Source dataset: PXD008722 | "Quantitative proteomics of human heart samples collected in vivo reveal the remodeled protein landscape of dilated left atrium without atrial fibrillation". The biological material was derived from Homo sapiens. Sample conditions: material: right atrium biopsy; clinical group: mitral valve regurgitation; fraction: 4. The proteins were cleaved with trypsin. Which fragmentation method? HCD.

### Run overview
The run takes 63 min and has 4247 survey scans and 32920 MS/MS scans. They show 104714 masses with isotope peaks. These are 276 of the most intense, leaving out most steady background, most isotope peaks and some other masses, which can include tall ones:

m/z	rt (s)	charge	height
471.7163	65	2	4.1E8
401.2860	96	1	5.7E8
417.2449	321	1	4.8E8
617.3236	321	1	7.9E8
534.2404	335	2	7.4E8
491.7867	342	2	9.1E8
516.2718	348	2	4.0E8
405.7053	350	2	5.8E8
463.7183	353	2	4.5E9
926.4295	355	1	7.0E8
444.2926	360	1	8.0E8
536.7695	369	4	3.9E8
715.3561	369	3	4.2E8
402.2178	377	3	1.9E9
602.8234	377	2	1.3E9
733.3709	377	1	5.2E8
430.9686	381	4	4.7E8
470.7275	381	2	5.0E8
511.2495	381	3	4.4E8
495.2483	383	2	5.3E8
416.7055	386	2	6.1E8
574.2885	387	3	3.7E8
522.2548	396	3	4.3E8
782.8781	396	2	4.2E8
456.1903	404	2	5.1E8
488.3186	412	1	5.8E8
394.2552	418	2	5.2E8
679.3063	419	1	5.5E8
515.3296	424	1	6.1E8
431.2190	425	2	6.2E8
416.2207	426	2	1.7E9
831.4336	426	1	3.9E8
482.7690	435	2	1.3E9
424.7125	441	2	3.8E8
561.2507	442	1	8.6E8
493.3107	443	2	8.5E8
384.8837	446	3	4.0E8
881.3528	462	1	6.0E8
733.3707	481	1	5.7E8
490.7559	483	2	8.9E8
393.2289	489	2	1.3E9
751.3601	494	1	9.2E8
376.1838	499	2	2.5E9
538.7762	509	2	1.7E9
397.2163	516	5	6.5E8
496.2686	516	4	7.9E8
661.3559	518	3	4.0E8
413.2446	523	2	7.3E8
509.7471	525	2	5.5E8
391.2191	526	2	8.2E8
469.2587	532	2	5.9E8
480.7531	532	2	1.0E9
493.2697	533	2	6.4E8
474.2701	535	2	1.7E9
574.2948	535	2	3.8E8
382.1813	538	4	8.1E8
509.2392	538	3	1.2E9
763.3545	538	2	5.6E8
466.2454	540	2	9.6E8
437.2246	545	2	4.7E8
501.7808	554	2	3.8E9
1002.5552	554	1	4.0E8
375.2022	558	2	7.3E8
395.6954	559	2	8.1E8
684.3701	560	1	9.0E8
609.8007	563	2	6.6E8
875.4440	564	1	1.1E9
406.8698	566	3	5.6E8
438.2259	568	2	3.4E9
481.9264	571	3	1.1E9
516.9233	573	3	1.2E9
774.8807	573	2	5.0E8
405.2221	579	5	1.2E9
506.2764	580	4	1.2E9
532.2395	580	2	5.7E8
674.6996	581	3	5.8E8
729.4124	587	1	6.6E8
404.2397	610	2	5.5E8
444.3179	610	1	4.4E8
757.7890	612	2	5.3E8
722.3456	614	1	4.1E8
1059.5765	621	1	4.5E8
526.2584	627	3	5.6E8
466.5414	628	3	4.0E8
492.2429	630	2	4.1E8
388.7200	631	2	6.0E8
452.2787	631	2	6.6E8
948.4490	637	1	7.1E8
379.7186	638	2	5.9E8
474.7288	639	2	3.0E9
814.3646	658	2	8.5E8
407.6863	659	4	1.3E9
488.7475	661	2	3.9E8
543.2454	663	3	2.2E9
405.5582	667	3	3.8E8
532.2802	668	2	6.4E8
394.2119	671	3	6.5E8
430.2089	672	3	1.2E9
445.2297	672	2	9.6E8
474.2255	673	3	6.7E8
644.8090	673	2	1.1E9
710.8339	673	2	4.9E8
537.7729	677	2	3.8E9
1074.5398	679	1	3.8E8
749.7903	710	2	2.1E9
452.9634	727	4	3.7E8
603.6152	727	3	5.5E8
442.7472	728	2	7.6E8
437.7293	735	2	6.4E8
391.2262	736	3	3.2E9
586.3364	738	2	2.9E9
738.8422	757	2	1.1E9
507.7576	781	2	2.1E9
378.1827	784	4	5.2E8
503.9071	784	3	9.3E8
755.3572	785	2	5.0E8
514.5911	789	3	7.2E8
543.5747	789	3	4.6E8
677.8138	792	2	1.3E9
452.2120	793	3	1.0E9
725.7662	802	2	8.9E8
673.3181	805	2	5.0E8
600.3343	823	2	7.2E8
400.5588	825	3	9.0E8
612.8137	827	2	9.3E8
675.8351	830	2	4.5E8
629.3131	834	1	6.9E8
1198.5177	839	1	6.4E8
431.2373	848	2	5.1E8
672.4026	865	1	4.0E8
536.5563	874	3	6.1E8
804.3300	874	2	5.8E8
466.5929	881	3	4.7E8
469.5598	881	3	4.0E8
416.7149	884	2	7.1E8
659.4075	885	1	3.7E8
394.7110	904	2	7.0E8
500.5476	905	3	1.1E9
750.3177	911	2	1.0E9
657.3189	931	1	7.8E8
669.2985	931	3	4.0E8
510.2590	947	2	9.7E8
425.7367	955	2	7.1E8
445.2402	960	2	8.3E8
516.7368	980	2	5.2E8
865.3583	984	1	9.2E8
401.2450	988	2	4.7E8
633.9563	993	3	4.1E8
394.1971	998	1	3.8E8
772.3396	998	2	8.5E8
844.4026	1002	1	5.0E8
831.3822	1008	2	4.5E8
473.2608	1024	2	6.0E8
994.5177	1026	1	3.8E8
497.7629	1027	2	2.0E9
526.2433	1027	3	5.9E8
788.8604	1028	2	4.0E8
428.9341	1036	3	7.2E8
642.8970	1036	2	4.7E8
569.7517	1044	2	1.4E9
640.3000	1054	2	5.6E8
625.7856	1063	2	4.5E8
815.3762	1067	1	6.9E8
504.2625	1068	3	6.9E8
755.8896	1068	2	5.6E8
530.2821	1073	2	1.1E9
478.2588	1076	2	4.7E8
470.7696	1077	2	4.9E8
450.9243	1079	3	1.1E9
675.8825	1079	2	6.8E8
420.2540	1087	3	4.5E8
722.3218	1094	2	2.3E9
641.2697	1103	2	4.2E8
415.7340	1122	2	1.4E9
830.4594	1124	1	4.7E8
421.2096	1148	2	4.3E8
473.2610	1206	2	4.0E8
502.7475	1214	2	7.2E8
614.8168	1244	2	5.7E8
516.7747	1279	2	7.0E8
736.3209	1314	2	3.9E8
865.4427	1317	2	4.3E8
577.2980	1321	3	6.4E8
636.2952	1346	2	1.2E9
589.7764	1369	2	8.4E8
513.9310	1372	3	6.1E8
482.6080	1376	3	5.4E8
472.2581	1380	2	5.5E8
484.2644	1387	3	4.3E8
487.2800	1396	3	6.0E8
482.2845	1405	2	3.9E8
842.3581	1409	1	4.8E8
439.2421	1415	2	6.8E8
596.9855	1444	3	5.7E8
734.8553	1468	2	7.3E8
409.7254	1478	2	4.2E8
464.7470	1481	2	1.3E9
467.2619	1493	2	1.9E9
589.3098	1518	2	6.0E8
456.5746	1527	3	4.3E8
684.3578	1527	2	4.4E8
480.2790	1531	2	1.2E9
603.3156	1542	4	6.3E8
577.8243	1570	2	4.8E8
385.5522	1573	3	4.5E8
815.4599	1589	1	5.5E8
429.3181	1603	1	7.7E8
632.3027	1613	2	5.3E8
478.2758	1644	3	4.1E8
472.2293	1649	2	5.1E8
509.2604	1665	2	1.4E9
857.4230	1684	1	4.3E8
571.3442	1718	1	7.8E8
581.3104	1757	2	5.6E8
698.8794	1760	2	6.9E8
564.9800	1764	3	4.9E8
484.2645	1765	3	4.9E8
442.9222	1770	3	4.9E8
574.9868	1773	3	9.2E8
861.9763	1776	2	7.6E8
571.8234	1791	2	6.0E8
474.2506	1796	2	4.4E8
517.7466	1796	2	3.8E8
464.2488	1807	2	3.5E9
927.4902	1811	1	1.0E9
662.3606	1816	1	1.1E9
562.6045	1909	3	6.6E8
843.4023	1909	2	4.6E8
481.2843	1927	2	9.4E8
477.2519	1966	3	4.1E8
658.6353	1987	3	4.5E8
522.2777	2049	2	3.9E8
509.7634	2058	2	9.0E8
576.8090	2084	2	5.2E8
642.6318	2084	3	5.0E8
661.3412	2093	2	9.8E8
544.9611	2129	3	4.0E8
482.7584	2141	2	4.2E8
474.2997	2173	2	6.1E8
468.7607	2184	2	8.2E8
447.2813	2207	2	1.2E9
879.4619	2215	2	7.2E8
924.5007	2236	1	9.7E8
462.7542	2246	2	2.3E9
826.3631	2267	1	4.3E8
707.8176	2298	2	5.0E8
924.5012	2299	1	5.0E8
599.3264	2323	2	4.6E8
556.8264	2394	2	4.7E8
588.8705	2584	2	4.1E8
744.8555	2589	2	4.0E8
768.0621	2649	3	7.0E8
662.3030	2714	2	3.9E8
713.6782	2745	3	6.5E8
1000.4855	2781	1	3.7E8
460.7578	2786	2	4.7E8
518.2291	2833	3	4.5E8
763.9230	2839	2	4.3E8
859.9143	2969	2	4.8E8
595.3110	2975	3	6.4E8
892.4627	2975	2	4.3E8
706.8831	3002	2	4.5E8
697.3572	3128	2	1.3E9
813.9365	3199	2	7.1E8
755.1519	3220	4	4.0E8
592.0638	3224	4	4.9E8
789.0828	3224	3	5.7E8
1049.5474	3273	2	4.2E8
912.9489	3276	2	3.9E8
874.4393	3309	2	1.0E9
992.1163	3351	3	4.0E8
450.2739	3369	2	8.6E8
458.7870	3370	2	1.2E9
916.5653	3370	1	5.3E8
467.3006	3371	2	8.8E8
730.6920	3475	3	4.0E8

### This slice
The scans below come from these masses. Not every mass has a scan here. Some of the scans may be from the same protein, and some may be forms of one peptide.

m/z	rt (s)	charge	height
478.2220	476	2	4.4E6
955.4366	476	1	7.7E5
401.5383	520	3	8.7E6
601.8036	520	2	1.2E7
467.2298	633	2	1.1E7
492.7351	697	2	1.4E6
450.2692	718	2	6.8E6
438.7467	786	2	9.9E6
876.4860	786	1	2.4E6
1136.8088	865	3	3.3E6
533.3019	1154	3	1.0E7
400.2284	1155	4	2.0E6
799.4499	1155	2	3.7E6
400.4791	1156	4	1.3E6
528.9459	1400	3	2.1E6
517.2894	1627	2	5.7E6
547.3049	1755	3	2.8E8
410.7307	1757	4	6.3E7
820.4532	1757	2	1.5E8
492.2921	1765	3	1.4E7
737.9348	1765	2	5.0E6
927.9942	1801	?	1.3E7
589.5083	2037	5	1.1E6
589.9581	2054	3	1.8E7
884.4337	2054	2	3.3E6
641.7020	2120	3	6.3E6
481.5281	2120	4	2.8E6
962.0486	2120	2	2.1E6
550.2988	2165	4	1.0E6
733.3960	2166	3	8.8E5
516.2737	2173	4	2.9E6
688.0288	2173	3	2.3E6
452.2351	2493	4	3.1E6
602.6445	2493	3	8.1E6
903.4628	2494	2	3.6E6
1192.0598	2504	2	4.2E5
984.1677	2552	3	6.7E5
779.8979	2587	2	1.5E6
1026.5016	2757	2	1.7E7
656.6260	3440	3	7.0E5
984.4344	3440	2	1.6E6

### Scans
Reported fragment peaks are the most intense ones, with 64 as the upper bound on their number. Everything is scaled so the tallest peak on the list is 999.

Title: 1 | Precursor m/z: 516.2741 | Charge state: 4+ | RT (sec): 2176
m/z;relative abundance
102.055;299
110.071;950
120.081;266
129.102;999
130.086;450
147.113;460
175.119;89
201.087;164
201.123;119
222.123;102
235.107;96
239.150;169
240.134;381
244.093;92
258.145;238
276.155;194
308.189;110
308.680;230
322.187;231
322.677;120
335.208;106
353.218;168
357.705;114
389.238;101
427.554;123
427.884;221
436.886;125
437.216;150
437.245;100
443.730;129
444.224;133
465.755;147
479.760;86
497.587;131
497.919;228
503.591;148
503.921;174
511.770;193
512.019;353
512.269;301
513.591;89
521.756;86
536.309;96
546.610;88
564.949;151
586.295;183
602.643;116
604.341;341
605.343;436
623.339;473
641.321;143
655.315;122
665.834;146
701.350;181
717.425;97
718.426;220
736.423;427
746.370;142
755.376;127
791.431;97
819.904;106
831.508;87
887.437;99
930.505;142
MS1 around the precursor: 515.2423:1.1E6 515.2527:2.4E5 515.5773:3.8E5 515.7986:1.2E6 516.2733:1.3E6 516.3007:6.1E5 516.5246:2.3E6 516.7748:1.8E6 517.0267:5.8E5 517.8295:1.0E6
Peptide: QKLGPHAGDVEGHLSFLEK (very strong, 99%)
Source protein: Apolipoprotein A-IV (APOA4, P06727)
Ions assigned:
Imm-E	102.055
Imm-H	110.071
b2-H2O++	120.081
y1-H2O	129.102
y1-NH3	130.086
y1	147.113
int(LS)	201.123
int(SF)	235.107
b2-H2O	239.150
b2-NH3	240.134
int(AGD)	244.093
y2-H2O	258.145
y2	276.155
b6-H2O++	322.187
b6-NH3++	322.677
b3-NH3	353.218
b7-H2O++	357.705
y3	389.238
int(EGHL)	437.216
y7++	437.245
b9-H2O++	443.730
y12+++	444.224
y8++	465.755
p-H2O++++	511.770
p-NH3++++	512.019
p-NH3++++ isotope	512.269
y14+++	513.591
y4	536.309
y16+++	564.949
b12-H2O++	586.295
y17+++	602.643
y5	623.339
b13-NH3++	655.315
y12++	665.834
y13++	701.350
y6	736.423
b15-NH3++	755.376
b9-NH3	887.437
y8	930.505

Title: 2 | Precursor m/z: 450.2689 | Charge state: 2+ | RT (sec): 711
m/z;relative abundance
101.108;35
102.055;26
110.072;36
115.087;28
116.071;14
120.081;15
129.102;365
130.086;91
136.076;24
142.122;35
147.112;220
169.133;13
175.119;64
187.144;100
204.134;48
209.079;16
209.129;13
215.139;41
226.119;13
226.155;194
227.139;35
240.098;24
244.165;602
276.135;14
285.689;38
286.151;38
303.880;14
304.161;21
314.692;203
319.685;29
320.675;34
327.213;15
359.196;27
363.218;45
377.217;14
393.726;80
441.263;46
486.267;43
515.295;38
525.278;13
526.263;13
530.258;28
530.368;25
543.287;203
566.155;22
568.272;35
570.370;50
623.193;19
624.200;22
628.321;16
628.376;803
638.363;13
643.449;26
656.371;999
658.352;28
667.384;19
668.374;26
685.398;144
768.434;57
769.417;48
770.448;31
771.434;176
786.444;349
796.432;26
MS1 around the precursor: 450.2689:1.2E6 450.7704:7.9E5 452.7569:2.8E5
Peptide: LTDRGLPK (very strong, 99%)
Source protein: Prolargin (PRELP, P51888)
Ions assigned:
Imm-K	101.108
y1-H2O	129.102
y1-NH3	130.086
y1	147.112
a2	187.144
b2	215.139
y2-H2O	226.155
y2-NH3	227.139
y2	244.165
y5++	285.689
b6-H2O++	319.685
int(RGL)	327.213
b7++	377.217
y7++	393.726
p-H2O++	441.263
b4	486.267
a5	515.295
b5-H2O	525.278
b5-NH3	526.263
b5	543.287
y5	570.370
a6	628.376
b6-H2O	638.363
b6	656.371
y6-H2O	667.384
y6-NH3	668.374
y6	685.398
y7-H2O	768.434
y7-NH3	769.417
y7	786.444

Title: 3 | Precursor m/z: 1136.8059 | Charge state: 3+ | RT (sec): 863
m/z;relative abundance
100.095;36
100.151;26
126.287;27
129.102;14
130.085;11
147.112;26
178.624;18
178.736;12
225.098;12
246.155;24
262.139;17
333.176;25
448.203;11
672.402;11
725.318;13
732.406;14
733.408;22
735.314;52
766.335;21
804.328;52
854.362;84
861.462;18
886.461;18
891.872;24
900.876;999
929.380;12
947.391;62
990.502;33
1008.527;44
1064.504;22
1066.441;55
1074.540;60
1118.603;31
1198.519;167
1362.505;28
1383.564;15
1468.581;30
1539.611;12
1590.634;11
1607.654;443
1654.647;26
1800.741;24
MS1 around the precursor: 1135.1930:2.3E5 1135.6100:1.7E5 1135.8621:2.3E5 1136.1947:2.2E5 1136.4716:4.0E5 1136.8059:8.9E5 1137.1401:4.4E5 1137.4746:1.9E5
Peptide: not identified

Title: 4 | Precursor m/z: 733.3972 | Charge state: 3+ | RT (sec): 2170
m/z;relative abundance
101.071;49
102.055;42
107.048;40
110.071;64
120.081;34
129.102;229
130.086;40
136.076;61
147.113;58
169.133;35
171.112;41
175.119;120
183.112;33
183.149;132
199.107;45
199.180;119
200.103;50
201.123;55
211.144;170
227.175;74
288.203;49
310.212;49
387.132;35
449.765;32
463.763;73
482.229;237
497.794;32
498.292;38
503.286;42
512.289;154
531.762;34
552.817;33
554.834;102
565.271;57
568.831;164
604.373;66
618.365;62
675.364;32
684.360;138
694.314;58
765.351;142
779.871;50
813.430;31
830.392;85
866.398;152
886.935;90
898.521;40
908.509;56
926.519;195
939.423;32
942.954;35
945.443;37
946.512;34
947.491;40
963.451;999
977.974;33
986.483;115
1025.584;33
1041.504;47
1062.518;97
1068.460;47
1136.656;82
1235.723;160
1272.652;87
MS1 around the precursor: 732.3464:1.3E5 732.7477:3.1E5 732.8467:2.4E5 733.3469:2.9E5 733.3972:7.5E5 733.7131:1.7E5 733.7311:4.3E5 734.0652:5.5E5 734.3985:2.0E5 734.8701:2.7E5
Peptide: KFGKHGGTIPIVPTAEFQDR (very strong, 99%)
Source protein: Glutamate dehydrogenase 1, mitochondrial (GLUD1, P00367)
Ions assigned:
Imm-Q	101.071
Imm-E	102.055
Imm-H	110.071
Imm-F	120.081
int(PT-CO)	171.112
y1	175.119
int(IP-CO)	183.149
int(PT)	199.107
int(IP)	211.144
int(PIV)	310.212
b9++	463.763
y8++	482.229
b10-H2O++	503.286
b10++	512.289
y9++	531.762
y4	565.271
b11++	568.831
b12++	618.365
y5	694.314
y6	765.351
b8	813.430
y7	866.398
a9	898.521
b9-H2O	908.509
b9	926.519
y8-H2O	945.443
b18-NH3++	946.512
y8	963.451
y9	1062.518
b11	1136.656
b12	1235.723
y11	1272.652

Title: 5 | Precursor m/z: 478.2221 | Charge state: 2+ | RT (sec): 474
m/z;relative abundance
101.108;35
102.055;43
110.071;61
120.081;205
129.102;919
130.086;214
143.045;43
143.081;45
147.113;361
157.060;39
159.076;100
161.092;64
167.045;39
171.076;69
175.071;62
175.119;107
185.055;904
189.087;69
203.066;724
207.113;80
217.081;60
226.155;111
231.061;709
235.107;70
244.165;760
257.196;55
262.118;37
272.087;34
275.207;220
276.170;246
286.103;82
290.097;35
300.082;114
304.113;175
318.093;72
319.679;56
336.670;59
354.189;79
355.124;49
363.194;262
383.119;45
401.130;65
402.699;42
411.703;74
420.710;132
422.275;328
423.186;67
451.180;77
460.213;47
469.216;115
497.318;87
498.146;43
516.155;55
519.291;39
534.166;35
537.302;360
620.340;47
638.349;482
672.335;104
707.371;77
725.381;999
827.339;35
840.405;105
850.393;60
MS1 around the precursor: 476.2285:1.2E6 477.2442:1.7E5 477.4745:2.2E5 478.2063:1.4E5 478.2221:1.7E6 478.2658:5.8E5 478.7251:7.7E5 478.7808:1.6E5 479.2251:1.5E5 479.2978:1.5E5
Peptide: DDSTDFKK (very strong, 99%)
Source protein: Protein phosphatase 1 regulatory subunit 12A (PPP1R12A, O14974)
Ions assigned:
Imm-K	101.108
Imm-F	120.081
y1-H2O	129.102
y1-NH3	130.086
y1	147.113
int(ST-CO)	161.092
int(ST-H2O)	171.076
int(ST)	189.087
a2	203.066
int(TD)	217.081
b2	231.061
y2-H2O	257.196
y2	275.207
int(FK)	276.170
int(DST-H2O)	286.103
a3	290.097
b3-H2O	300.082
int(DST)	304.113
b3	318.093
y5++	319.679
y6-H2O++	354.189
y6++	363.194
b4-H2O	401.130
y7-H2O++	411.703
y7++	420.710
y3	422.275
int(STDF)	451.180
p-H2O++	469.216
b5-H2O	516.155
y4-H2O	519.291
b5	534.166
y4	537.302
y5-H2O	620.340
y5	638.349
y6-H2O	707.371
y6	725.381
y7	840.405

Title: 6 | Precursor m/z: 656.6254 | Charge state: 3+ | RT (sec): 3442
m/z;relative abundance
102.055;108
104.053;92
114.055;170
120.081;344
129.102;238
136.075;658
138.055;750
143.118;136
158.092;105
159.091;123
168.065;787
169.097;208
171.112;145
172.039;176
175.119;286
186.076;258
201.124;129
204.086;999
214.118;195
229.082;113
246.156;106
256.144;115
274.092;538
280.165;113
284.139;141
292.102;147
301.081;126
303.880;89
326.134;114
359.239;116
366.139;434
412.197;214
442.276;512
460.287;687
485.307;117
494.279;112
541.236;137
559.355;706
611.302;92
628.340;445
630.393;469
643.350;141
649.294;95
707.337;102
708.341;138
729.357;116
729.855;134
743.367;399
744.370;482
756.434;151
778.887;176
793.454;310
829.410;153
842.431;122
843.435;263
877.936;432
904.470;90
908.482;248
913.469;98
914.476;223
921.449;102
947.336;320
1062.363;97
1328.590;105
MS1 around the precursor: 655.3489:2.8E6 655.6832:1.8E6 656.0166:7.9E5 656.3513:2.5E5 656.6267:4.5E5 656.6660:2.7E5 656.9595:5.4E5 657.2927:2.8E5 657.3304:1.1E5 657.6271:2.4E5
Peptide: [Acetyl]-ADPWQEC[Carbamidomethyl]MDYAVTLAR (very strong, 99%)
Source protein: Inositol monophosphatase 1 (IMPA1, P29218)
Ions assigned:
Imm-E	102.055
Imm-M	104.053
b1	114.055
Imm-Y	136.075
y1-NH3	158.092
Imm-W	159.091
y1	175.119
b2	229.082
y2	246.156
b3	326.134
y3	359.239
int(PWQ)	412.197
y4-H2O	442.276
y4	460.287
int(PWQE)	541.236
y5	559.355
y6	630.393
y7	793.454
y8	908.482
y11	1328.590

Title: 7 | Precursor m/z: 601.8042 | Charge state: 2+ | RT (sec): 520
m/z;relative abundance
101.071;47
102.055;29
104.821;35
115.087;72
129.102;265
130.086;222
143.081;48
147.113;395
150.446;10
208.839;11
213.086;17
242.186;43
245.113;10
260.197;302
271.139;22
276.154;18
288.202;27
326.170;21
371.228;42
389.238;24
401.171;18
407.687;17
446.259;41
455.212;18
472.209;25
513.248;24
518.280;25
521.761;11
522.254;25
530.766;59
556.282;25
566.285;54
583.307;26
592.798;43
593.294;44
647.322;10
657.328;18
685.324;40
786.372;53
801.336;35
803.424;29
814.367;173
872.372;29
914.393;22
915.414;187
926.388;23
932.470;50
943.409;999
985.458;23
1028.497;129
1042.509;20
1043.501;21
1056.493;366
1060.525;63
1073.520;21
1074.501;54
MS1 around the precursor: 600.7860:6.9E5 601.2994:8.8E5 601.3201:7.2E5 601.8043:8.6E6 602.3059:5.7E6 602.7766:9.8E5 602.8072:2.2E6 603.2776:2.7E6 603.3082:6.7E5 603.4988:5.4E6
Peptide: AAQEREEELK (very strong, 99%)
Source protein: PALM2-AKAP2 fusion protein (PALM2AKAP2, Q9Y2D5)
Ions assigned:
Imm-Q	101.071
Imm-E	102.055
a2	115.087
y1-H2O	129.102
y1-NH3	130.086
b2	143.081
y1	147.113
y2-H2O	242.186
y2	260.197
b3	271.139
y3-H2O	371.228
y3	389.238
b7++	407.687
b8++	472.209
y4	518.280
y8-H2O++	521.761
y8-NH3++	522.254
y8++	530.766
b5	556.282
y9++	566.285
p-H2O++	592.798
p-NH3++	593.294
y5	647.322
a6	657.328
b6	685.324
a7	786.372
y6	803.424
b7	814.367
a8	915.414
b8-NH3	926.388
y7	932.470
b8	943.409
a9	1028.497
y8-H2O	1042.509
y8-NH3	1043.501
b9	1056.493
y8	1060.525

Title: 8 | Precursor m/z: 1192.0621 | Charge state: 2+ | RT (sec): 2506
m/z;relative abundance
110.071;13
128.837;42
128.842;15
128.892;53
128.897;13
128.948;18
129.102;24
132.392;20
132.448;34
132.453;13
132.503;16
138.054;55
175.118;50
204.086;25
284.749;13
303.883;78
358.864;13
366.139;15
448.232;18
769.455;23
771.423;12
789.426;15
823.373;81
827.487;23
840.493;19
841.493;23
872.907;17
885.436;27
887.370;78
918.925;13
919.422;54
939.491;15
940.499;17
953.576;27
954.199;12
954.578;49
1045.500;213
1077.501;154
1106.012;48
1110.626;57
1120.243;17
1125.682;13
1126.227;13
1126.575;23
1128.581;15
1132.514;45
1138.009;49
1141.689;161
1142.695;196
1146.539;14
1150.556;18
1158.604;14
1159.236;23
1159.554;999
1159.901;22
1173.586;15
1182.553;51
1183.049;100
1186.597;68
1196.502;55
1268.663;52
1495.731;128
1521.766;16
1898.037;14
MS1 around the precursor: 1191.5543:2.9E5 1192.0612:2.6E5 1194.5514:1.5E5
Peptide: LDGNRISETSLPPDM[Oxidation]YEC[Carbamidomethyl]LR with an M+1 precursor (moderate, 75%); other (very weak, 25%)
Source protein: Lumican (LUM, P51884), if the peptide is right
Ions assigned:
y1	175.118
y3	448.232
y6-CH4SO	823.373
b8	885.436
y6	887.370
y18-CH4SO++	1045.500
y18++	1077.501
a11	1158.604
p-CH4SO++	1159.554
p-H2O++	1182.553
p-H2O++ isotope	1183.049
b11	1186.597
y9	1196.502
b14	1495.731

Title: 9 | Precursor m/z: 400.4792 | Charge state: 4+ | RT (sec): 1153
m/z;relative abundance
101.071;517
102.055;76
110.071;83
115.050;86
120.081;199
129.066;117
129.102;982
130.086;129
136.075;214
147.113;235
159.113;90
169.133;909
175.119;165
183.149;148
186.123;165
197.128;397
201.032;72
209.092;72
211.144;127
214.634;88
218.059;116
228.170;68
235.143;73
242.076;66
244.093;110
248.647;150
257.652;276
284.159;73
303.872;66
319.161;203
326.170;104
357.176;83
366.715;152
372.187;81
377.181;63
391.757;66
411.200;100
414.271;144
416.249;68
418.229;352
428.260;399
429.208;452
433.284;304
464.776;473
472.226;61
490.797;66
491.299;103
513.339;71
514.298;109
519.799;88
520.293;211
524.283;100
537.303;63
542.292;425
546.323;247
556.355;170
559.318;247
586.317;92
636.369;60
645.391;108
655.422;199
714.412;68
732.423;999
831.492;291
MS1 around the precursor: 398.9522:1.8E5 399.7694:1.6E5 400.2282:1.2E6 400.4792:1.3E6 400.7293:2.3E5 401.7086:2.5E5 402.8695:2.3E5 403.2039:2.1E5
Peptide: GKGGEIQPVSVKVGDK with an M+1 precursor (very strong, 99%)
Source protein: 10 kDa heat shock protein, mitochondrial (HSPE1, P61604)
Ions assigned:
Imm-Q	101.071
Imm-E	102.055
y1-H2O	129.102
y1-NH3	130.086
y1	147.113
b2	186.123
int(GGE)	244.093
int(PVS)	284.159
y3	319.161
int(GGEI)	357.176
y7++	366.715
int(KGGE)	372.187
b5-H2O	411.200
int(VSVK)	414.271
y8++	416.249
y4	418.229
b5	429.208
y9++	464.776
y15+++	514.298
y10-H2O++	519.799
y10-NH3++	520.293
b6-H2O	524.283
b6	542.292
y5	546.323
y6	645.391
y7-H2O	714.412
y7	732.423
y8	831.492

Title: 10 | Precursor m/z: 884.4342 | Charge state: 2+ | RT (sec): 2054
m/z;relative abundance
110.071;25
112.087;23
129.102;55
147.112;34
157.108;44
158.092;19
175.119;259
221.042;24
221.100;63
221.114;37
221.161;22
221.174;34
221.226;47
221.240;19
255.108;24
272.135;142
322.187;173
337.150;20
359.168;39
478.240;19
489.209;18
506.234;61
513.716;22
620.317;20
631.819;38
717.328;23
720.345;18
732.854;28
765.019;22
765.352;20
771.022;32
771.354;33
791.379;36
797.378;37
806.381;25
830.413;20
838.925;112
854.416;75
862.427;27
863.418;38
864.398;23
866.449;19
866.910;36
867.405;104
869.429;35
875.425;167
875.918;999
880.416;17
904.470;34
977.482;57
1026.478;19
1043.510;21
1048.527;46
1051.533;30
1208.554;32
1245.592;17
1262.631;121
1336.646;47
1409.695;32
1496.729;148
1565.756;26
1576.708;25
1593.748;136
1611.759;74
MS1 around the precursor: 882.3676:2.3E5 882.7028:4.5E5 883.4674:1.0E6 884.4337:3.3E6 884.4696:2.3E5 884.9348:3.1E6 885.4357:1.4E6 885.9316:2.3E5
Peptide: RDSFPNFLAC[Carbamidomethyl]KQER (very strong, 99%)
Source protein: NADH dehydrogenase [ubiquinone] 1 beta subcomplex subunit 7 (NDUFB7, P17568)
Ions assigned:
Imm-R-NH3	112.087
y1-H2O	157.108
y1-NH3	158.092
y1	175.119
b2-NH3	255.108
b2	272.135
b3	359.168
a4	478.240
b4-NH3	489.209
b4	506.234
y10++	631.819
b6	717.328
y5	720.345
b12++	732.854
y6	791.379
b13++	797.378
y13++	806.381
b7	864.398
p-H2O++	875.425
p-NH3++	875.918
y7	904.470
b8	977.482
b9	1048.527
y8	1051.533
b10	1208.554
y10-NH3	1245.592
y10	1262.631
b11	1336.646
y11	1409.695
y12	1496.729
a13	1565.756
b13-NH3	1576.708
b13	1593.748
y13	1611.759

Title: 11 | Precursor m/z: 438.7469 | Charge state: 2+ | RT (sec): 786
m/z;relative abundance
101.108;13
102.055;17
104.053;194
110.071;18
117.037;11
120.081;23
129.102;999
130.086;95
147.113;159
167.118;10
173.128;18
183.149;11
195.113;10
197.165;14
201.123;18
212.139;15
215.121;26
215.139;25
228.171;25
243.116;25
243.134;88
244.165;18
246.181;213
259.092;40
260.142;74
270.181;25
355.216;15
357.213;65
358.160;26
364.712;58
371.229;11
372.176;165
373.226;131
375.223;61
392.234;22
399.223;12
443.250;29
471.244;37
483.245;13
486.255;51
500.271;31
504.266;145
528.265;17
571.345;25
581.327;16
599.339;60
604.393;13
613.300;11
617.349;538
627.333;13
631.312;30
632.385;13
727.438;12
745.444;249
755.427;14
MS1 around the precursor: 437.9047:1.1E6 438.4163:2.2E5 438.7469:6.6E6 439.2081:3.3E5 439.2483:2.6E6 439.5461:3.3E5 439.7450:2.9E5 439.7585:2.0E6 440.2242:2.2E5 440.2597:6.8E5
Peptide: MKIEEVK (very strong, 99%)
Source protein: RuvB-like 1 (RUVBL1, Q9Y265)
Ions assigned:
Imm-K	101.108
Imm-E	102.055
Imm-M	104.053
y1-H2O	129.102
y1-NH3	130.086
y1	147.113
int(IE-CO)	215.139
y2-H2O	228.171
b2-NH3	243.116
int(IE)	243.134
y2	246.181
int(EE)	259.092
b2	260.142
b3-H2O	355.216
y3-H2O	357.213
int(EEV)	358.160
y6-NH3++	364.712
int(KIE)	371.229
int(IEE)	372.176
b3	373.226
y3	375.223
int(IEEV)	471.244
y4-H2O	486.255
int(KIEE)	500.271
y4	504.266
y5-H2O	599.339
b5-H2O	613.300
y5	617.349
b5	631.312
y6-H2O	727.438
y6	745.444

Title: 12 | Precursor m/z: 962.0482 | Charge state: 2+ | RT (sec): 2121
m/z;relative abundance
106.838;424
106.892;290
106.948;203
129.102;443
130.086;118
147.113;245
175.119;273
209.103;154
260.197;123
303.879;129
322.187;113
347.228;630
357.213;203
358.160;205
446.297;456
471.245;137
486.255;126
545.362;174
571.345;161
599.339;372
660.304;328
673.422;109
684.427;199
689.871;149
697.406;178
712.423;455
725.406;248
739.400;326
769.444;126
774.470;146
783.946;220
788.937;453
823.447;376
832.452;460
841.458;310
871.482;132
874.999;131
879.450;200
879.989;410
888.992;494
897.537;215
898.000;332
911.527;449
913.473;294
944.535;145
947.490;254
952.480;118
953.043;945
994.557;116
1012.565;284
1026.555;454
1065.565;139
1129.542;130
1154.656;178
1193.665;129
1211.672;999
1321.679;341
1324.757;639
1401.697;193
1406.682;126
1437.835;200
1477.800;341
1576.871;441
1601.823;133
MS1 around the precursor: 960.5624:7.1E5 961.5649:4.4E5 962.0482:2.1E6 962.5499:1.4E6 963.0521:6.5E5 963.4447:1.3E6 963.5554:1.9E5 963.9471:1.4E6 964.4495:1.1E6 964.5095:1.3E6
Peptide: KLDELLGKDHTQVVSLK (very strong, 99%)
Source protein: Small integral membrane protein 12 (SMIM12, Q96EX1)
Ions assigned:
y1-H2O	129.102
y1-NH3	130.086
y1	147.113
y2	260.197
y3	347.228
b3	357.213
int(LDE)	358.160
y4	446.297
int(LDEL)	471.245
b4	486.255
y5	545.362
a5	571.345
b5	599.339
y6	673.422
a6	684.427
b12++	689.871
b6	712.423
b13++	739.400
b7	769.444
y7	774.470
y14++	783.946
b14++	788.937
b15-H2O++	823.447
b15++	832.452
y15++	841.458
b16-H2O++	879.989
b16++	888.992
b8	897.537
y16++	898.000
y8	911.527
p-H2O++	953.043
b9-H2O	994.557
b9	1012.565
y9	1026.555
y10	1154.656
y11-H2O	1193.665
y11	1211.672
y12	1324.757
y13	1437.835
b13	1477.800
b14	1576.871

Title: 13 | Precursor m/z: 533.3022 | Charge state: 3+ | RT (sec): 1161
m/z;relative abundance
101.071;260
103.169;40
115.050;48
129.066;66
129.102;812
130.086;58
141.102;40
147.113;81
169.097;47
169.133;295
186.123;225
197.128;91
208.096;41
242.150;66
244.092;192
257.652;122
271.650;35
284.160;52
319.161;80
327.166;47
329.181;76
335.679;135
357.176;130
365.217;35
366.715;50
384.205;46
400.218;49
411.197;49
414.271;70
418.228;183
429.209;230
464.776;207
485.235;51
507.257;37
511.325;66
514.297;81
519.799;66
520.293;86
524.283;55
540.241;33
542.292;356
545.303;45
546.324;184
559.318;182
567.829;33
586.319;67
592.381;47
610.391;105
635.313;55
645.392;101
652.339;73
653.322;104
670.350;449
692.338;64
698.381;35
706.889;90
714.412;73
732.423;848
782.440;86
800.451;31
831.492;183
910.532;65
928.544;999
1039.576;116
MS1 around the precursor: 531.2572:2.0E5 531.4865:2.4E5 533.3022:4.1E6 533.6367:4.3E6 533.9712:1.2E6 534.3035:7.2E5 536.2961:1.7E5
Peptide: GKGGEIQPVSVKVGDK (very strong, 99%)
Source protein: 10 kDa heat shock protein, mitochondrial (HSPE1, P61604)
Ions assigned:
Imm-Q	101.071
int(GG)	115.050
y1-H2O	129.102
y1-NH3	130.086
y1	147.113
b2-NH3	169.097
int(PV-CO)	169.133
b2	186.123
int(PV)	197.128
int(IQ)	242.150
int(GGE)	244.092
b6++	271.650
int(PVS)	284.160
y3	319.161
b7-NH3++	327.166
b7++	335.679
int(GGEI)	357.176
y7++	366.715
b8++	384.205
y4-H2O	400.218
b5-H2O	411.197
int(VSVK)	414.271
y4	418.228
b5	429.209
y9++	464.776
int(PVSVK)	511.325
a6	514.297
y10-H2O++	519.799
y10-NH3++	520.293
b6-H2O	524.283
b6	542.292
y5	546.324
int(PVSVKV)	610.391
y6	645.392
b7-H2O	652.339
b7-NH3	653.322
b7	670.350
y14-NH3++	698.381
y14++	706.889
y7-H2O	714.412
y7	732.423
y8	831.492
y9-H2O	910.532
y9	928.544
y10-NH3	1039.576

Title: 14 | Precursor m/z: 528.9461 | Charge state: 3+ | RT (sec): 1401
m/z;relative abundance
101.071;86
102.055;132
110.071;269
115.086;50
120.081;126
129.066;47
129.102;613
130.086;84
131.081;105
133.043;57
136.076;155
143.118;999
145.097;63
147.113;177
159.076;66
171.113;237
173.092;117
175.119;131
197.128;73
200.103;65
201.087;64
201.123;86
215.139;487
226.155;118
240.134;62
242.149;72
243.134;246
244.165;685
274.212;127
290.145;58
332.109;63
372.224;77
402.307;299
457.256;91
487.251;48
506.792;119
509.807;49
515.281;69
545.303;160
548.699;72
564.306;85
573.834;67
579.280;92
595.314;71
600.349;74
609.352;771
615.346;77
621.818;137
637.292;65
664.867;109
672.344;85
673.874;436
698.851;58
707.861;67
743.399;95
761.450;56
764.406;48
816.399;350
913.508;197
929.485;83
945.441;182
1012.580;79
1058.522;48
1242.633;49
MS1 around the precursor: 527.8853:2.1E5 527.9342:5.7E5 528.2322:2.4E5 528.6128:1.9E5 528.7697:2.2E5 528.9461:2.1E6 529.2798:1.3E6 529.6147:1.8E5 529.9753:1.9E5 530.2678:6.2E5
Peptide: GIATN[Deamidated]DVGIQKDGAPK (very strong, 99%)
Source protein: Electron transfer flavoprotein-ubiquinone oxidoreductase, mitochondrial (ETFDH, Q16134)
Ions assigned:
Imm-Q	101.071
y1-H2O	129.102
y1-NH3	130.086
a2	143.118
y1	147.113
b2	171.113
y2-H2O	226.155
b3	242.149
y2	244.165
int(TN[Deamidated]D)	332.109
y4	372.224
y9++	457.256
y5	487.251
y10++	506.792
y11++	564.306
y6	615.346
y12++	621.818
y13++	672.344
y14-H2O++	698.851
y14++	707.861
y7	743.399
y15++	764.406
y9	913.508
y10	1012.580
y12	1242.633

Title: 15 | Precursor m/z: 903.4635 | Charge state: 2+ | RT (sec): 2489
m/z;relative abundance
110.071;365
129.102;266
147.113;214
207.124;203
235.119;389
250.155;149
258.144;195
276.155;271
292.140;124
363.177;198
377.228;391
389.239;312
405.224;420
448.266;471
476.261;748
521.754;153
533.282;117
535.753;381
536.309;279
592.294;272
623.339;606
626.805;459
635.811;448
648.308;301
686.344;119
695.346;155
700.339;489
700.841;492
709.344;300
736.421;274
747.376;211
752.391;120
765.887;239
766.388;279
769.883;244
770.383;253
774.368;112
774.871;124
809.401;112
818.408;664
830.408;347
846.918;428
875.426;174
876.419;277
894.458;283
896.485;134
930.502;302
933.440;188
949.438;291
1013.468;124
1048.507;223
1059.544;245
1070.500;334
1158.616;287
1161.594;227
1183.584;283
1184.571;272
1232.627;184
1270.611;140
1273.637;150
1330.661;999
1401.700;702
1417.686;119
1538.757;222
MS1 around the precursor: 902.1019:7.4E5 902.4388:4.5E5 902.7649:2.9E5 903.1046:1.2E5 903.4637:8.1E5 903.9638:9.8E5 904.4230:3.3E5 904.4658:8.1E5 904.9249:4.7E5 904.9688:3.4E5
Relative to scan 1, this peptide measures about 256.15 Da lighter. Shared peaks include that scan's y1, y2, y3, y4, y5, y6 and y8.
Peptide: LGPHAGDVEGHLSFLEK (very strong, 99%)
Source protein: Apolipoprotein A-IV (APOA4, P06727)
Ions assigned:
Imm-H	110.071
y1-H2O	129.102
y1	147.113
int(PH-CO)	207.124
int(PH)	235.119
b3-H2O	250.155
y2-H2O	258.144
y2	276.155
int(GPH)	292.140
int(GPHA)	363.177
a4	377.228
y3	389.239
b4	405.224
a5	448.266
b5	476.261
b6	533.282
b11++	535.753
y4	536.309
b12++	592.294
y5	623.339
b13-H2O++	626.805
b13++	635.811
b7	648.308
b14-H2O++	700.339
b14-H2O++ isotope	700.841
b14++	709.344
y6	736.421
b8	747.376
b15++	765.887
b15++ isotope	766.388
y14++	769.883
y14++ isotope	770.383
y15-H2O++	809.401
y15++	818.408
b16++	830.408
y16++	846.918
b9	876.419
p-H2O++	894.458
y8	930.502
b10	933.440
y9	1059.544
b11	1070.500
y10	1158.616
b12	1183.584
b13	1270.611
y11	1273.637
y12	1330.661
y13	1401.700
b14	1417.686
y14	1538.757

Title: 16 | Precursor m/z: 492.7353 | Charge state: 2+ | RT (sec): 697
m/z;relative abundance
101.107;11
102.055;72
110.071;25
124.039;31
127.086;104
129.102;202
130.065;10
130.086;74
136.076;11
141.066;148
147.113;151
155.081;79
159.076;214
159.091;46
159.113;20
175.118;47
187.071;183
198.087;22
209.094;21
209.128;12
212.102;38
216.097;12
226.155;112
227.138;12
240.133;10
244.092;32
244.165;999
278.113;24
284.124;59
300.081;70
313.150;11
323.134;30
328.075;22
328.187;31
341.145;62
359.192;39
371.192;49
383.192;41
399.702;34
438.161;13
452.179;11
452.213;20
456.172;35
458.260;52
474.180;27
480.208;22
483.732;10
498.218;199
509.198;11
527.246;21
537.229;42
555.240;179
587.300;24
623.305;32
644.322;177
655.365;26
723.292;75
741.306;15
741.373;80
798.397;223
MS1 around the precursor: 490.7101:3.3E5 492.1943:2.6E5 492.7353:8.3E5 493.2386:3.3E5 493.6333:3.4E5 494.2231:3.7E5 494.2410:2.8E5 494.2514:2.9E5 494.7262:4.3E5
Peptide: GQ[Deamidated]GPGEVDPK (very strong, 98%)
Source protein: NADH dehydrogenase [ubiquinone] 1 beta subcomplex subunit 7 (NDUFB7, P17568)
Ions assigned:
Imm-K	101.107
Imm-E	102.055
int(GP-CO)	127.086
y1-H2O	129.102
y1-NH3	130.086
y1	147.113
int(GP)	155.081
a2	159.076
b2	187.071
int(GPG)	212.102
a3	216.097
y2-H2O	226.155
y2-NH3	227.138
b3	244.092
y2	244.165
int(Q[Deamidated]GP)	284.124
a4	313.150
b4-H2O	323.134
b4	341.145
y3	359.192
y7++	371.192
int(PGEV)	383.192
y8++	399.702
y4	458.260
p-H2O++	483.732
int(PGEVD)	498.218
b6-H2O	509.198
y5	587.300
y6	644.322
b8-H2O	723.292
b8	741.306
y7	741.373
y8	798.397

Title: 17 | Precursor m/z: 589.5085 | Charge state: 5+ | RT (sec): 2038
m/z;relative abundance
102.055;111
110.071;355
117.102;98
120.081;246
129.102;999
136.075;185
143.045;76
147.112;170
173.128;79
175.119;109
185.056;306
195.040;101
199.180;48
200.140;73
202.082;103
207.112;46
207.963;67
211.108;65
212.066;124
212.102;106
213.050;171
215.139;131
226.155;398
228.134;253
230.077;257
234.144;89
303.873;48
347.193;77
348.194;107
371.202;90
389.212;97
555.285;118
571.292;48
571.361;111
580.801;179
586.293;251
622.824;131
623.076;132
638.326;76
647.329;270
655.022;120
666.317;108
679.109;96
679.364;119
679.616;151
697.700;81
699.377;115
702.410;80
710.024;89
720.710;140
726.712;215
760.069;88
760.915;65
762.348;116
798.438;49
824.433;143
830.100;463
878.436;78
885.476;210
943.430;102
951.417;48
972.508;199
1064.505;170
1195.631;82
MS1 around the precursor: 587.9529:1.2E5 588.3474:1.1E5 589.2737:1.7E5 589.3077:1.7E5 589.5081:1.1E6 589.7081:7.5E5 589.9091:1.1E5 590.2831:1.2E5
Peptide: DNPKPNVSEALRSAGLPSHSSVISQHSK with an M+1 precursor (very strong, 99%)
Source protein: Alpha-ketoglutarate dehydrogenase component 4 (KGD4, P82909)
Ions assigned:
Imm-E	102.055
Imm-H	110.071
y1-H2O	129.102
y1	147.112
a2	202.082
b2-H2O	212.066
b2-NH3	213.050
b2	230.077
y2	234.144
y3	371.202
y10++	555.285
y5	586.293
y12-H2O++	638.326
y12++	647.329
b6	666.317
y20+++	697.700
y6	699.377
y21+++	726.712
y7	798.438
y24+++	830.100
y8	885.476
y9	972.508

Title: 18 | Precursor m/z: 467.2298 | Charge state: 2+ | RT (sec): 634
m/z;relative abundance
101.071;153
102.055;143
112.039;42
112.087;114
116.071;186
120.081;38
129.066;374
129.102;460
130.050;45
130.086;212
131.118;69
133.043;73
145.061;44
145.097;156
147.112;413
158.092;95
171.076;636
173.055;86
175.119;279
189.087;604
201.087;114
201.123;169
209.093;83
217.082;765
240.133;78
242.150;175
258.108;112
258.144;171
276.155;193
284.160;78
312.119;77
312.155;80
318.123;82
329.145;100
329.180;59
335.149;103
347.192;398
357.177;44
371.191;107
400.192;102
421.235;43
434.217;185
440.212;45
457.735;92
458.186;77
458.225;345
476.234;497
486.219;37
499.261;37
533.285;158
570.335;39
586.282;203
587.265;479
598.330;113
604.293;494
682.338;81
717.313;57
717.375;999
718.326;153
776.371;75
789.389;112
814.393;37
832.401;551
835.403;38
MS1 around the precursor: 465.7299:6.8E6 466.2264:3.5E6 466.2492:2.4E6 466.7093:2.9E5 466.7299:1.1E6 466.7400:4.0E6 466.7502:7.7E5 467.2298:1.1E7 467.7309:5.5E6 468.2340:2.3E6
Peptide: TDLQEAEK (very strong, 99%)
Source protein: Protein phosphatase 1 regulatory subunit 12A (PPP1R12A, O14974)
Ions assigned:
Imm-Q	101.071
Imm-E	102.055
y1-H2O	129.102
y1-NH3	130.086
y1	147.112
a2	189.087
int(EA)	201.087
b2	217.082
int(LQ)	242.150
int(QE)	258.108
y2-H2O	258.144
y2	276.155
b3-H2O	312.155
int(QEA)	329.145
y3-H2O	329.180
y3	347.192
int(DLQ)	357.177
int(LQE)	371.191
b4-H2O	440.212
int(QEAE)	458.186
b4	458.225
y4	476.234
int(DLQE)	486.219
y5-H2O	586.282
b5	587.265
y5	604.293
y6	717.375
y7-H2O	814.393
y7	832.401

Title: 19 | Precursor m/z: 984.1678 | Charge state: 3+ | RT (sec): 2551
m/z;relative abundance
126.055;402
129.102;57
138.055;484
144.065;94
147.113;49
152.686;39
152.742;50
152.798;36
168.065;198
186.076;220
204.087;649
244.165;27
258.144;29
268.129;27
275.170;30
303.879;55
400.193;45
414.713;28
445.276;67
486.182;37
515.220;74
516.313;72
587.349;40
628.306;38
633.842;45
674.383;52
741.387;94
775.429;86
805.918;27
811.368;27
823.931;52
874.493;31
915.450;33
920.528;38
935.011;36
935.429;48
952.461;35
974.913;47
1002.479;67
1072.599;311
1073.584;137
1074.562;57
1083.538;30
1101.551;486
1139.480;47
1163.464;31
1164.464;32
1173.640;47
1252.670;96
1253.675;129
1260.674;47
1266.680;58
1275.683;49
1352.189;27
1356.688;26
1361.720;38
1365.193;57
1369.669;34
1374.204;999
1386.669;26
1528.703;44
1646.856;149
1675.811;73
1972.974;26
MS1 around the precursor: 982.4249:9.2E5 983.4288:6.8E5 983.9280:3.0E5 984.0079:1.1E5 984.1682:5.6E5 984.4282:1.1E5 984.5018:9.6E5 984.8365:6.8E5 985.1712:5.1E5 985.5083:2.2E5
Peptide: RQDDLISSSVPSTTSTPTVTSAAGLQK plus O-linked sugar of composition HexNAc1 (+203.079 Da), site not determined (strong, 90%)
Source protein: Protein phosphatase 1 regulatory subunit 12A (PPP1R12A, O14974)
Ions assigned:
y1-H2O	129.102
HexNAc fragment oxonium	138.055
HexNAc fragment oxonium	144.065
y1	147.113
HexNAc-2H2O oxonium	168.065
HexNAc-H2O oxonium	186.076
HexNAc oxonium	204.087
y2-NH3	258.144
y2	275.170
b3	400.193
b7++	414.713
y4	445.276
b4	515.220
y5	516.313
y6	587.349
b5	628.306
y7	674.383
b6	741.387
y8	775.429
y17++	823.931
y9	874.493
b8	915.450
b9	1002.479
y11	1072.599
b10-H2O	1083.538
b10	1101.551
y12	1173.640
y13	1260.674
y14	1361.720
Y0++	1374.204
y17	1646.856
b16	1675.811
b19	1972.974

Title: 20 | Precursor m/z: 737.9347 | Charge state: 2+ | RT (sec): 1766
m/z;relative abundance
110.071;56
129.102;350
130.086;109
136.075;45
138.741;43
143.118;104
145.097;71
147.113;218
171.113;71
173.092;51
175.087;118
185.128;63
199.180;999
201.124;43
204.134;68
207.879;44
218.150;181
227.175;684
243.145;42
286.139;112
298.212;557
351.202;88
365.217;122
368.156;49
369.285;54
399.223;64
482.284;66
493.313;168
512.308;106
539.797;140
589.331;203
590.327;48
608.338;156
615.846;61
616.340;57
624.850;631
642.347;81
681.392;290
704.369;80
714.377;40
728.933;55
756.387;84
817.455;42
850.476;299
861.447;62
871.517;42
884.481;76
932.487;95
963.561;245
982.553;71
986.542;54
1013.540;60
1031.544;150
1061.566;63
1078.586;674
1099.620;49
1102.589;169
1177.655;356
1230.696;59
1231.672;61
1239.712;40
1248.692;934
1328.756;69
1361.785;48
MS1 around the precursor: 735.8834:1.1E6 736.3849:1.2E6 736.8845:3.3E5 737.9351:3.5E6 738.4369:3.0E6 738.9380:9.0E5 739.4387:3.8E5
Peptide: IIAVDINKDKFAK (very strong, 99%)
Source protein: Alcohol dehydrogenase 1A (ADH1A, P07327) (or a close relative)
Ions assigned:
y1-H2O	129.102
y1-NH3	130.086
int(AV-CO)	143.118
y1	147.113
int(AV)	171.113
int(IA)	185.128
a2	199.180
y2-NH3	201.124
y2	218.150
b2	227.175
int(NK)	243.145
int(AVD)	286.139
b3	298.212
y3	365.217
int(IAVD)	399.223
y8++	482.284
y4	493.313
b5	512.308
y9++	539.797
y10++	589.331
y5-H2O	590.327
y5	608.338
y11-H2O++	615.846
y11-NH3++	616.340
y11++	624.850
y12++	681.392
p-H2O++	728.933
y7	850.476
y8	963.561
b9	982.553
y9-NH3	1061.566
y9	1078.586
y10	1177.655
y11-NH3	1231.672
b11-H2O	1239.712
y11	1248.692
b12	1328.756
y12	1361.785

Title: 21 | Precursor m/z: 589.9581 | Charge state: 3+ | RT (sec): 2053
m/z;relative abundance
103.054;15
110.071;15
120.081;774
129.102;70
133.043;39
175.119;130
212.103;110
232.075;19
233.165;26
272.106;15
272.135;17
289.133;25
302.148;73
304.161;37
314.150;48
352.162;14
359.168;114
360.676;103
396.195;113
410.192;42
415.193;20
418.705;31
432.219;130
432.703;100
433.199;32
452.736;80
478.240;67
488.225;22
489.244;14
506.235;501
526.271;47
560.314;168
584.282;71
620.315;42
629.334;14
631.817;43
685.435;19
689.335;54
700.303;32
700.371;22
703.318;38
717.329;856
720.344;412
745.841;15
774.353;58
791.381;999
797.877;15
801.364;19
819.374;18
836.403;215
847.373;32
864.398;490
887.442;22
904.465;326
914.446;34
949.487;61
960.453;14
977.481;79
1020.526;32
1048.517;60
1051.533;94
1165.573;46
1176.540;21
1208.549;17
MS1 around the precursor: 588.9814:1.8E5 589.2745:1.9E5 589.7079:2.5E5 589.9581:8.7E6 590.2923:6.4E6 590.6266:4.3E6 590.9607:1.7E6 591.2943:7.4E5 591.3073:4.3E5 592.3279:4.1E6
The same neutral mass as scan 10, at another charge and at about the same time. Shared peaks include that scan's b9, b10, y1, y5, y6, y7, y8 and y10++.
Peptide: RDSFPNFLAC[Carbamidomethyl]KQER (very strong, 99%)
Source protein: NADH dehydrogenase [ubiquinone] 1 beta subcomplex subunit 7 (NDUFB7, P17568)
Ions assigned:
Imm-F	120.081
Imm-C(cam)	133.043
y1	175.119
int(PN)	212.103
int(AC[Carbamidomethyl])	232.075
b2	272.135
int(C[Carbamidomethyl]K)	289.133
b5++	302.148
y2	304.161
y5-NH3++	352.162
b3	359.168
y5++	360.676
y6++	396.195
y3-NH3	415.193
y3	432.219
b7++	432.703
y7++	452.736
a4	478.240
b4-H2O	488.225
b8++	489.244
b4	506.235
y8++	526.271
y4	560.314
p-NH3+++	584.282
y10++	631.817
a6	689.335
b6-NH3	700.303
y5-NH3	703.318
b6	717.329
y5	720.344
y6-NH3	774.353
y6	791.381
a7	836.403
b7-NH3	847.373
b7	864.398
y7-NH3	887.442
y7	904.465
a8	949.487
b8-NH3	960.453
b8	977.481
a9	1020.526
b9	1048.517
y8	1051.533
y9	1165.573
b10	1208.549

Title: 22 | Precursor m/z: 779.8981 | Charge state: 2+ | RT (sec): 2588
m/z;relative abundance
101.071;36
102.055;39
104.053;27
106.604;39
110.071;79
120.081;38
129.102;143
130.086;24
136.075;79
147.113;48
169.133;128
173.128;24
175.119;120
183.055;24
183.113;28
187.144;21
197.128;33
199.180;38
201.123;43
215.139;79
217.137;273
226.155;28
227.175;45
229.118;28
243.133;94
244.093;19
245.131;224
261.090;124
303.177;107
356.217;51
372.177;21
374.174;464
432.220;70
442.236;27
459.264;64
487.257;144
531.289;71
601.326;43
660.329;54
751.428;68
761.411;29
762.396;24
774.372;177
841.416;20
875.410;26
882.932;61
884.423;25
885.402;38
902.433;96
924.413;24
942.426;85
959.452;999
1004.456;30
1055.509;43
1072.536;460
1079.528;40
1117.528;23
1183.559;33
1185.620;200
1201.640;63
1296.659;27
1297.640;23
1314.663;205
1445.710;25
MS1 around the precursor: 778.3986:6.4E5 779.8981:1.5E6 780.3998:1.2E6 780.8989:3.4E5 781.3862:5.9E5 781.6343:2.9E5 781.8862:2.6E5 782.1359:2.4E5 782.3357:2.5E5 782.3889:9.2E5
Peptide: IMELLGQNEVEQR (very strong, 99%)
Source protein: Uridine-cytidine kinase 1 (UCK1, Q9HA47)
Ions assigned:
Imm-Q	101.071
Imm-E	102.055
Imm-M	104.053
y1	175.119
int(LL-CO)	199.180
int(EV-CO)	201.123
int(EL-CO)	215.139
a2	217.137
int(LL)	227.175
int(EV)	229.118
int(EL)	243.133
int(NE)	244.093
b2	245.131
int(ME)	261.090
y2	303.177
int(ELL)	356.217
b3	374.174
y3	432.220
a4	459.264
b4	487.257
y4	531.289
y5	660.329
y6	774.372
y7-H2O	884.423
y7-NH3	885.402
y7	902.433
y8-NH3	942.426
y8	959.452
y9-NH3	1055.509
y9	1072.536
y10	1185.620
y11-H2O	1296.659
y11-NH3	1297.640
y11	1314.663
y12	1445.710

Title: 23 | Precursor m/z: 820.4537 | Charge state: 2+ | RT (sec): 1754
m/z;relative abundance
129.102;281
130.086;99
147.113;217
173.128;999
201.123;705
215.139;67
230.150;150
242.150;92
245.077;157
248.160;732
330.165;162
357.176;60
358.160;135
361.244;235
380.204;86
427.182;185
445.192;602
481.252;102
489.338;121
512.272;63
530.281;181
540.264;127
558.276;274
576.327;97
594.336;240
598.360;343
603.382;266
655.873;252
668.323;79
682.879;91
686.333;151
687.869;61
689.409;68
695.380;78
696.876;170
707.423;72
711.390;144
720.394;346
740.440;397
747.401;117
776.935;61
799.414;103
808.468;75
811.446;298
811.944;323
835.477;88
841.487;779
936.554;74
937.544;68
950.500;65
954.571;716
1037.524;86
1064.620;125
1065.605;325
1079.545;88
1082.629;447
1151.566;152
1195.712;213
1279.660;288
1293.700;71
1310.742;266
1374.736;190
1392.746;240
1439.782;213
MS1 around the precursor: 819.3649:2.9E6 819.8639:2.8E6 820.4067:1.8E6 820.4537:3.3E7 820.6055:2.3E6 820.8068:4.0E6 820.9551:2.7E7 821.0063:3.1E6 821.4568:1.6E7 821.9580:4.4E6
Peptide: SLEDLQLTHNKITK (very strong, 99%)
Source protein: Lumican (LUM, P51884)
Ions assigned:
y1-H2O	129.102
y1-NH3	130.086
y1	147.113
a2	173.128
b2	201.123
int(LT)	215.139
y2-H2O	230.150
int(LQ)	242.150
int(ED)	245.077
y2	248.160
b3	330.165
int(DLQ)	357.176
int(LED)	358.160
y3	361.244
int(HNK)	380.204
b4-H2O	427.182
b4	445.192
int(THNK)	481.252
y4	489.338
a5	530.281
b5-H2O	540.264
b5	558.276
y10++	598.360
y5	603.382
y11++	655.873
b6-H2O	668.323
b6	686.333
b12-H2O++	687.869
b12++	696.876
y12-H2O++	711.390
y12++	720.394
y6	740.440
b13++	747.401
y13++	776.935
b7	799.414
p-H2O++	811.446
p-NH3++	811.944
y7	841.487
y8-H2O	936.554
y8-NH3	937.544
y8	954.571
b9	1037.524
y9-H2O	1064.620
y9-NH3	1065.605
y9	1082.629
b10	1151.566
y10	1195.712
b11	1279.660
y11	1310.742
b12-H2O	1374.736
b12	1392.746
y12	1439.782

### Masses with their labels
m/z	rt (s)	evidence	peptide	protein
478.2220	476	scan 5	DDSTDFKK	PPP1R12A
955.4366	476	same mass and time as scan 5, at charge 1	DDSTDFKK	PPP1R12A
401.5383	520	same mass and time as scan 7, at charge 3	AAQEREEELK	PALM2AKAP2
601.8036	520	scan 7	AAQEREEELK	PALM2AKAP2
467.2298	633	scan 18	TDLQEAEK	PPP1R12A
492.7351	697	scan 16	GQ[Deamidated]GPGEVDPK	NDUFB7
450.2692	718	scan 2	LTDRGLPK	PRELP
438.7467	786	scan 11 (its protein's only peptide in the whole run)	MKIEEVK	RUVBL1 (rests on one peptide)
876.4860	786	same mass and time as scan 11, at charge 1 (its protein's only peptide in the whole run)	MKIEEVK	RUVBL1 (rests on one peptide)
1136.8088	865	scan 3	not assigned	-
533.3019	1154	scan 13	GKGGEIQPVSVKVGDK	HSPE1
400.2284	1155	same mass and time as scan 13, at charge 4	GKGGEIQPVSVKVGDK	HSPE1
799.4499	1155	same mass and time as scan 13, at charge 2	GKGGEIQPVSVKVGDK	HSPE1
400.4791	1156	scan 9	GKGGEIQPVSVKVGDK with an M+1 precursor	HSPE1
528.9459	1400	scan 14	GIATN[Deamidated]DVGIQKDGAPK	ETFDH
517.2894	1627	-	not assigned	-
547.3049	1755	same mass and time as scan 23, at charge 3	SLEDLQLTHNKITK	LUM
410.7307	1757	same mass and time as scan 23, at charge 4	SLEDLQLTHNKITK	LUM
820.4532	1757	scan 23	SLEDLQLTHNKITK	LUM
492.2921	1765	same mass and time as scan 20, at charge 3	IIAVDINKDKFAK	ADH1A (or a close relative)
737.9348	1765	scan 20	IIAVDINKDKFAK	ADH1A (or a close relative)
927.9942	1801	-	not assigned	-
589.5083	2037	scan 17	DNPKPNVSEALRSAGLPSHSSVISQHSK with an M+1 precursor	KGD4
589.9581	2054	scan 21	RDSFPNFLAC[Carbamidomethyl]KQER	NDUFB7
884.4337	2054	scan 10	RDSFPNFLAC[Carbamidomethyl]KQER	NDUFB7
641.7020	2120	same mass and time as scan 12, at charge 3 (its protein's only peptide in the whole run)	KLDELLGKDHTQVVSLK	SMIM12 (rests on one peptide)
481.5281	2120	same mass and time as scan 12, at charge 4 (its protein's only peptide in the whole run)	KLDELLGKDHTQVVSLK	SMIM12 (rests on one peptide)
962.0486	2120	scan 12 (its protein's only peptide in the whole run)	KLDELLGKDHTQVVSLK	SMIM12 (rests on one peptide)
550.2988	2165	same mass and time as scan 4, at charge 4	KFGKHGGTIPIVPTAEFQDR	GLUD1
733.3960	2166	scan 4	KFGKHGGTIPIVPTAEFQDR	GLUD1
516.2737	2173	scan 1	QKLGPHAGDVEGHLSFLEK	APOA4
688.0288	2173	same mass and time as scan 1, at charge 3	QKLGPHAGDVEGHLSFLEK	APOA4
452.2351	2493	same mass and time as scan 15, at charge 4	LGPHAGDVEGHLSFLEK	APOA4
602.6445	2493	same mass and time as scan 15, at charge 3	LGPHAGDVEGHLSFLEK	APOA4
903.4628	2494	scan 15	LGPHAGDVEGHLSFLEK	APOA4
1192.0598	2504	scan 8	LDGNRISETSLPPDM[Oxidation]YEC[Carbamidomethyl]LR with an M+1 precursor (uncertain)	LUM, if the peptide is right
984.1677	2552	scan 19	RQDDLISSSVPSTTSTPTVTSAAGLQK and O-linked sugar of composition HexNAc1 (+203.079 Da), position not fixed by the fragments	PPP1R12A
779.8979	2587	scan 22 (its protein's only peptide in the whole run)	IMELLGQNEVEQR	UCK1 (rests on one peptide)
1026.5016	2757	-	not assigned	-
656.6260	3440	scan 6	[Acetyl]-ADPWQEC[Carbamidomethyl]MDYAVTLAR	IMPA1
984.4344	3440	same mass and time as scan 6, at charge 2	[Acetyl]-ADPWQEC[Carbamidomethyl]MDYAVTLAR	IMPA1

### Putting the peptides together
- Scans 1 and 15: 2 peptides of Apolipoprotein A-IV (APOA4, P06727). These scans cover residues 327-345 of its 396 residues.
- Scans 5, 18 and 19: 3 peptides of Protein phosphatase 1 regulatory subunit 12A (PPP1R12A, O14974). These scans cover residues 558-584, 702-709 and 927-934 of its 1030 residues.
- Scans 10, 16 and 21: 2 peptides of NADH dehydrogenase [ubiquinone] 1 beta subcomplex subunit 7 (NDUFB7, P17568). These scans cover residues 71-84 and 125-134 of its 137 residues.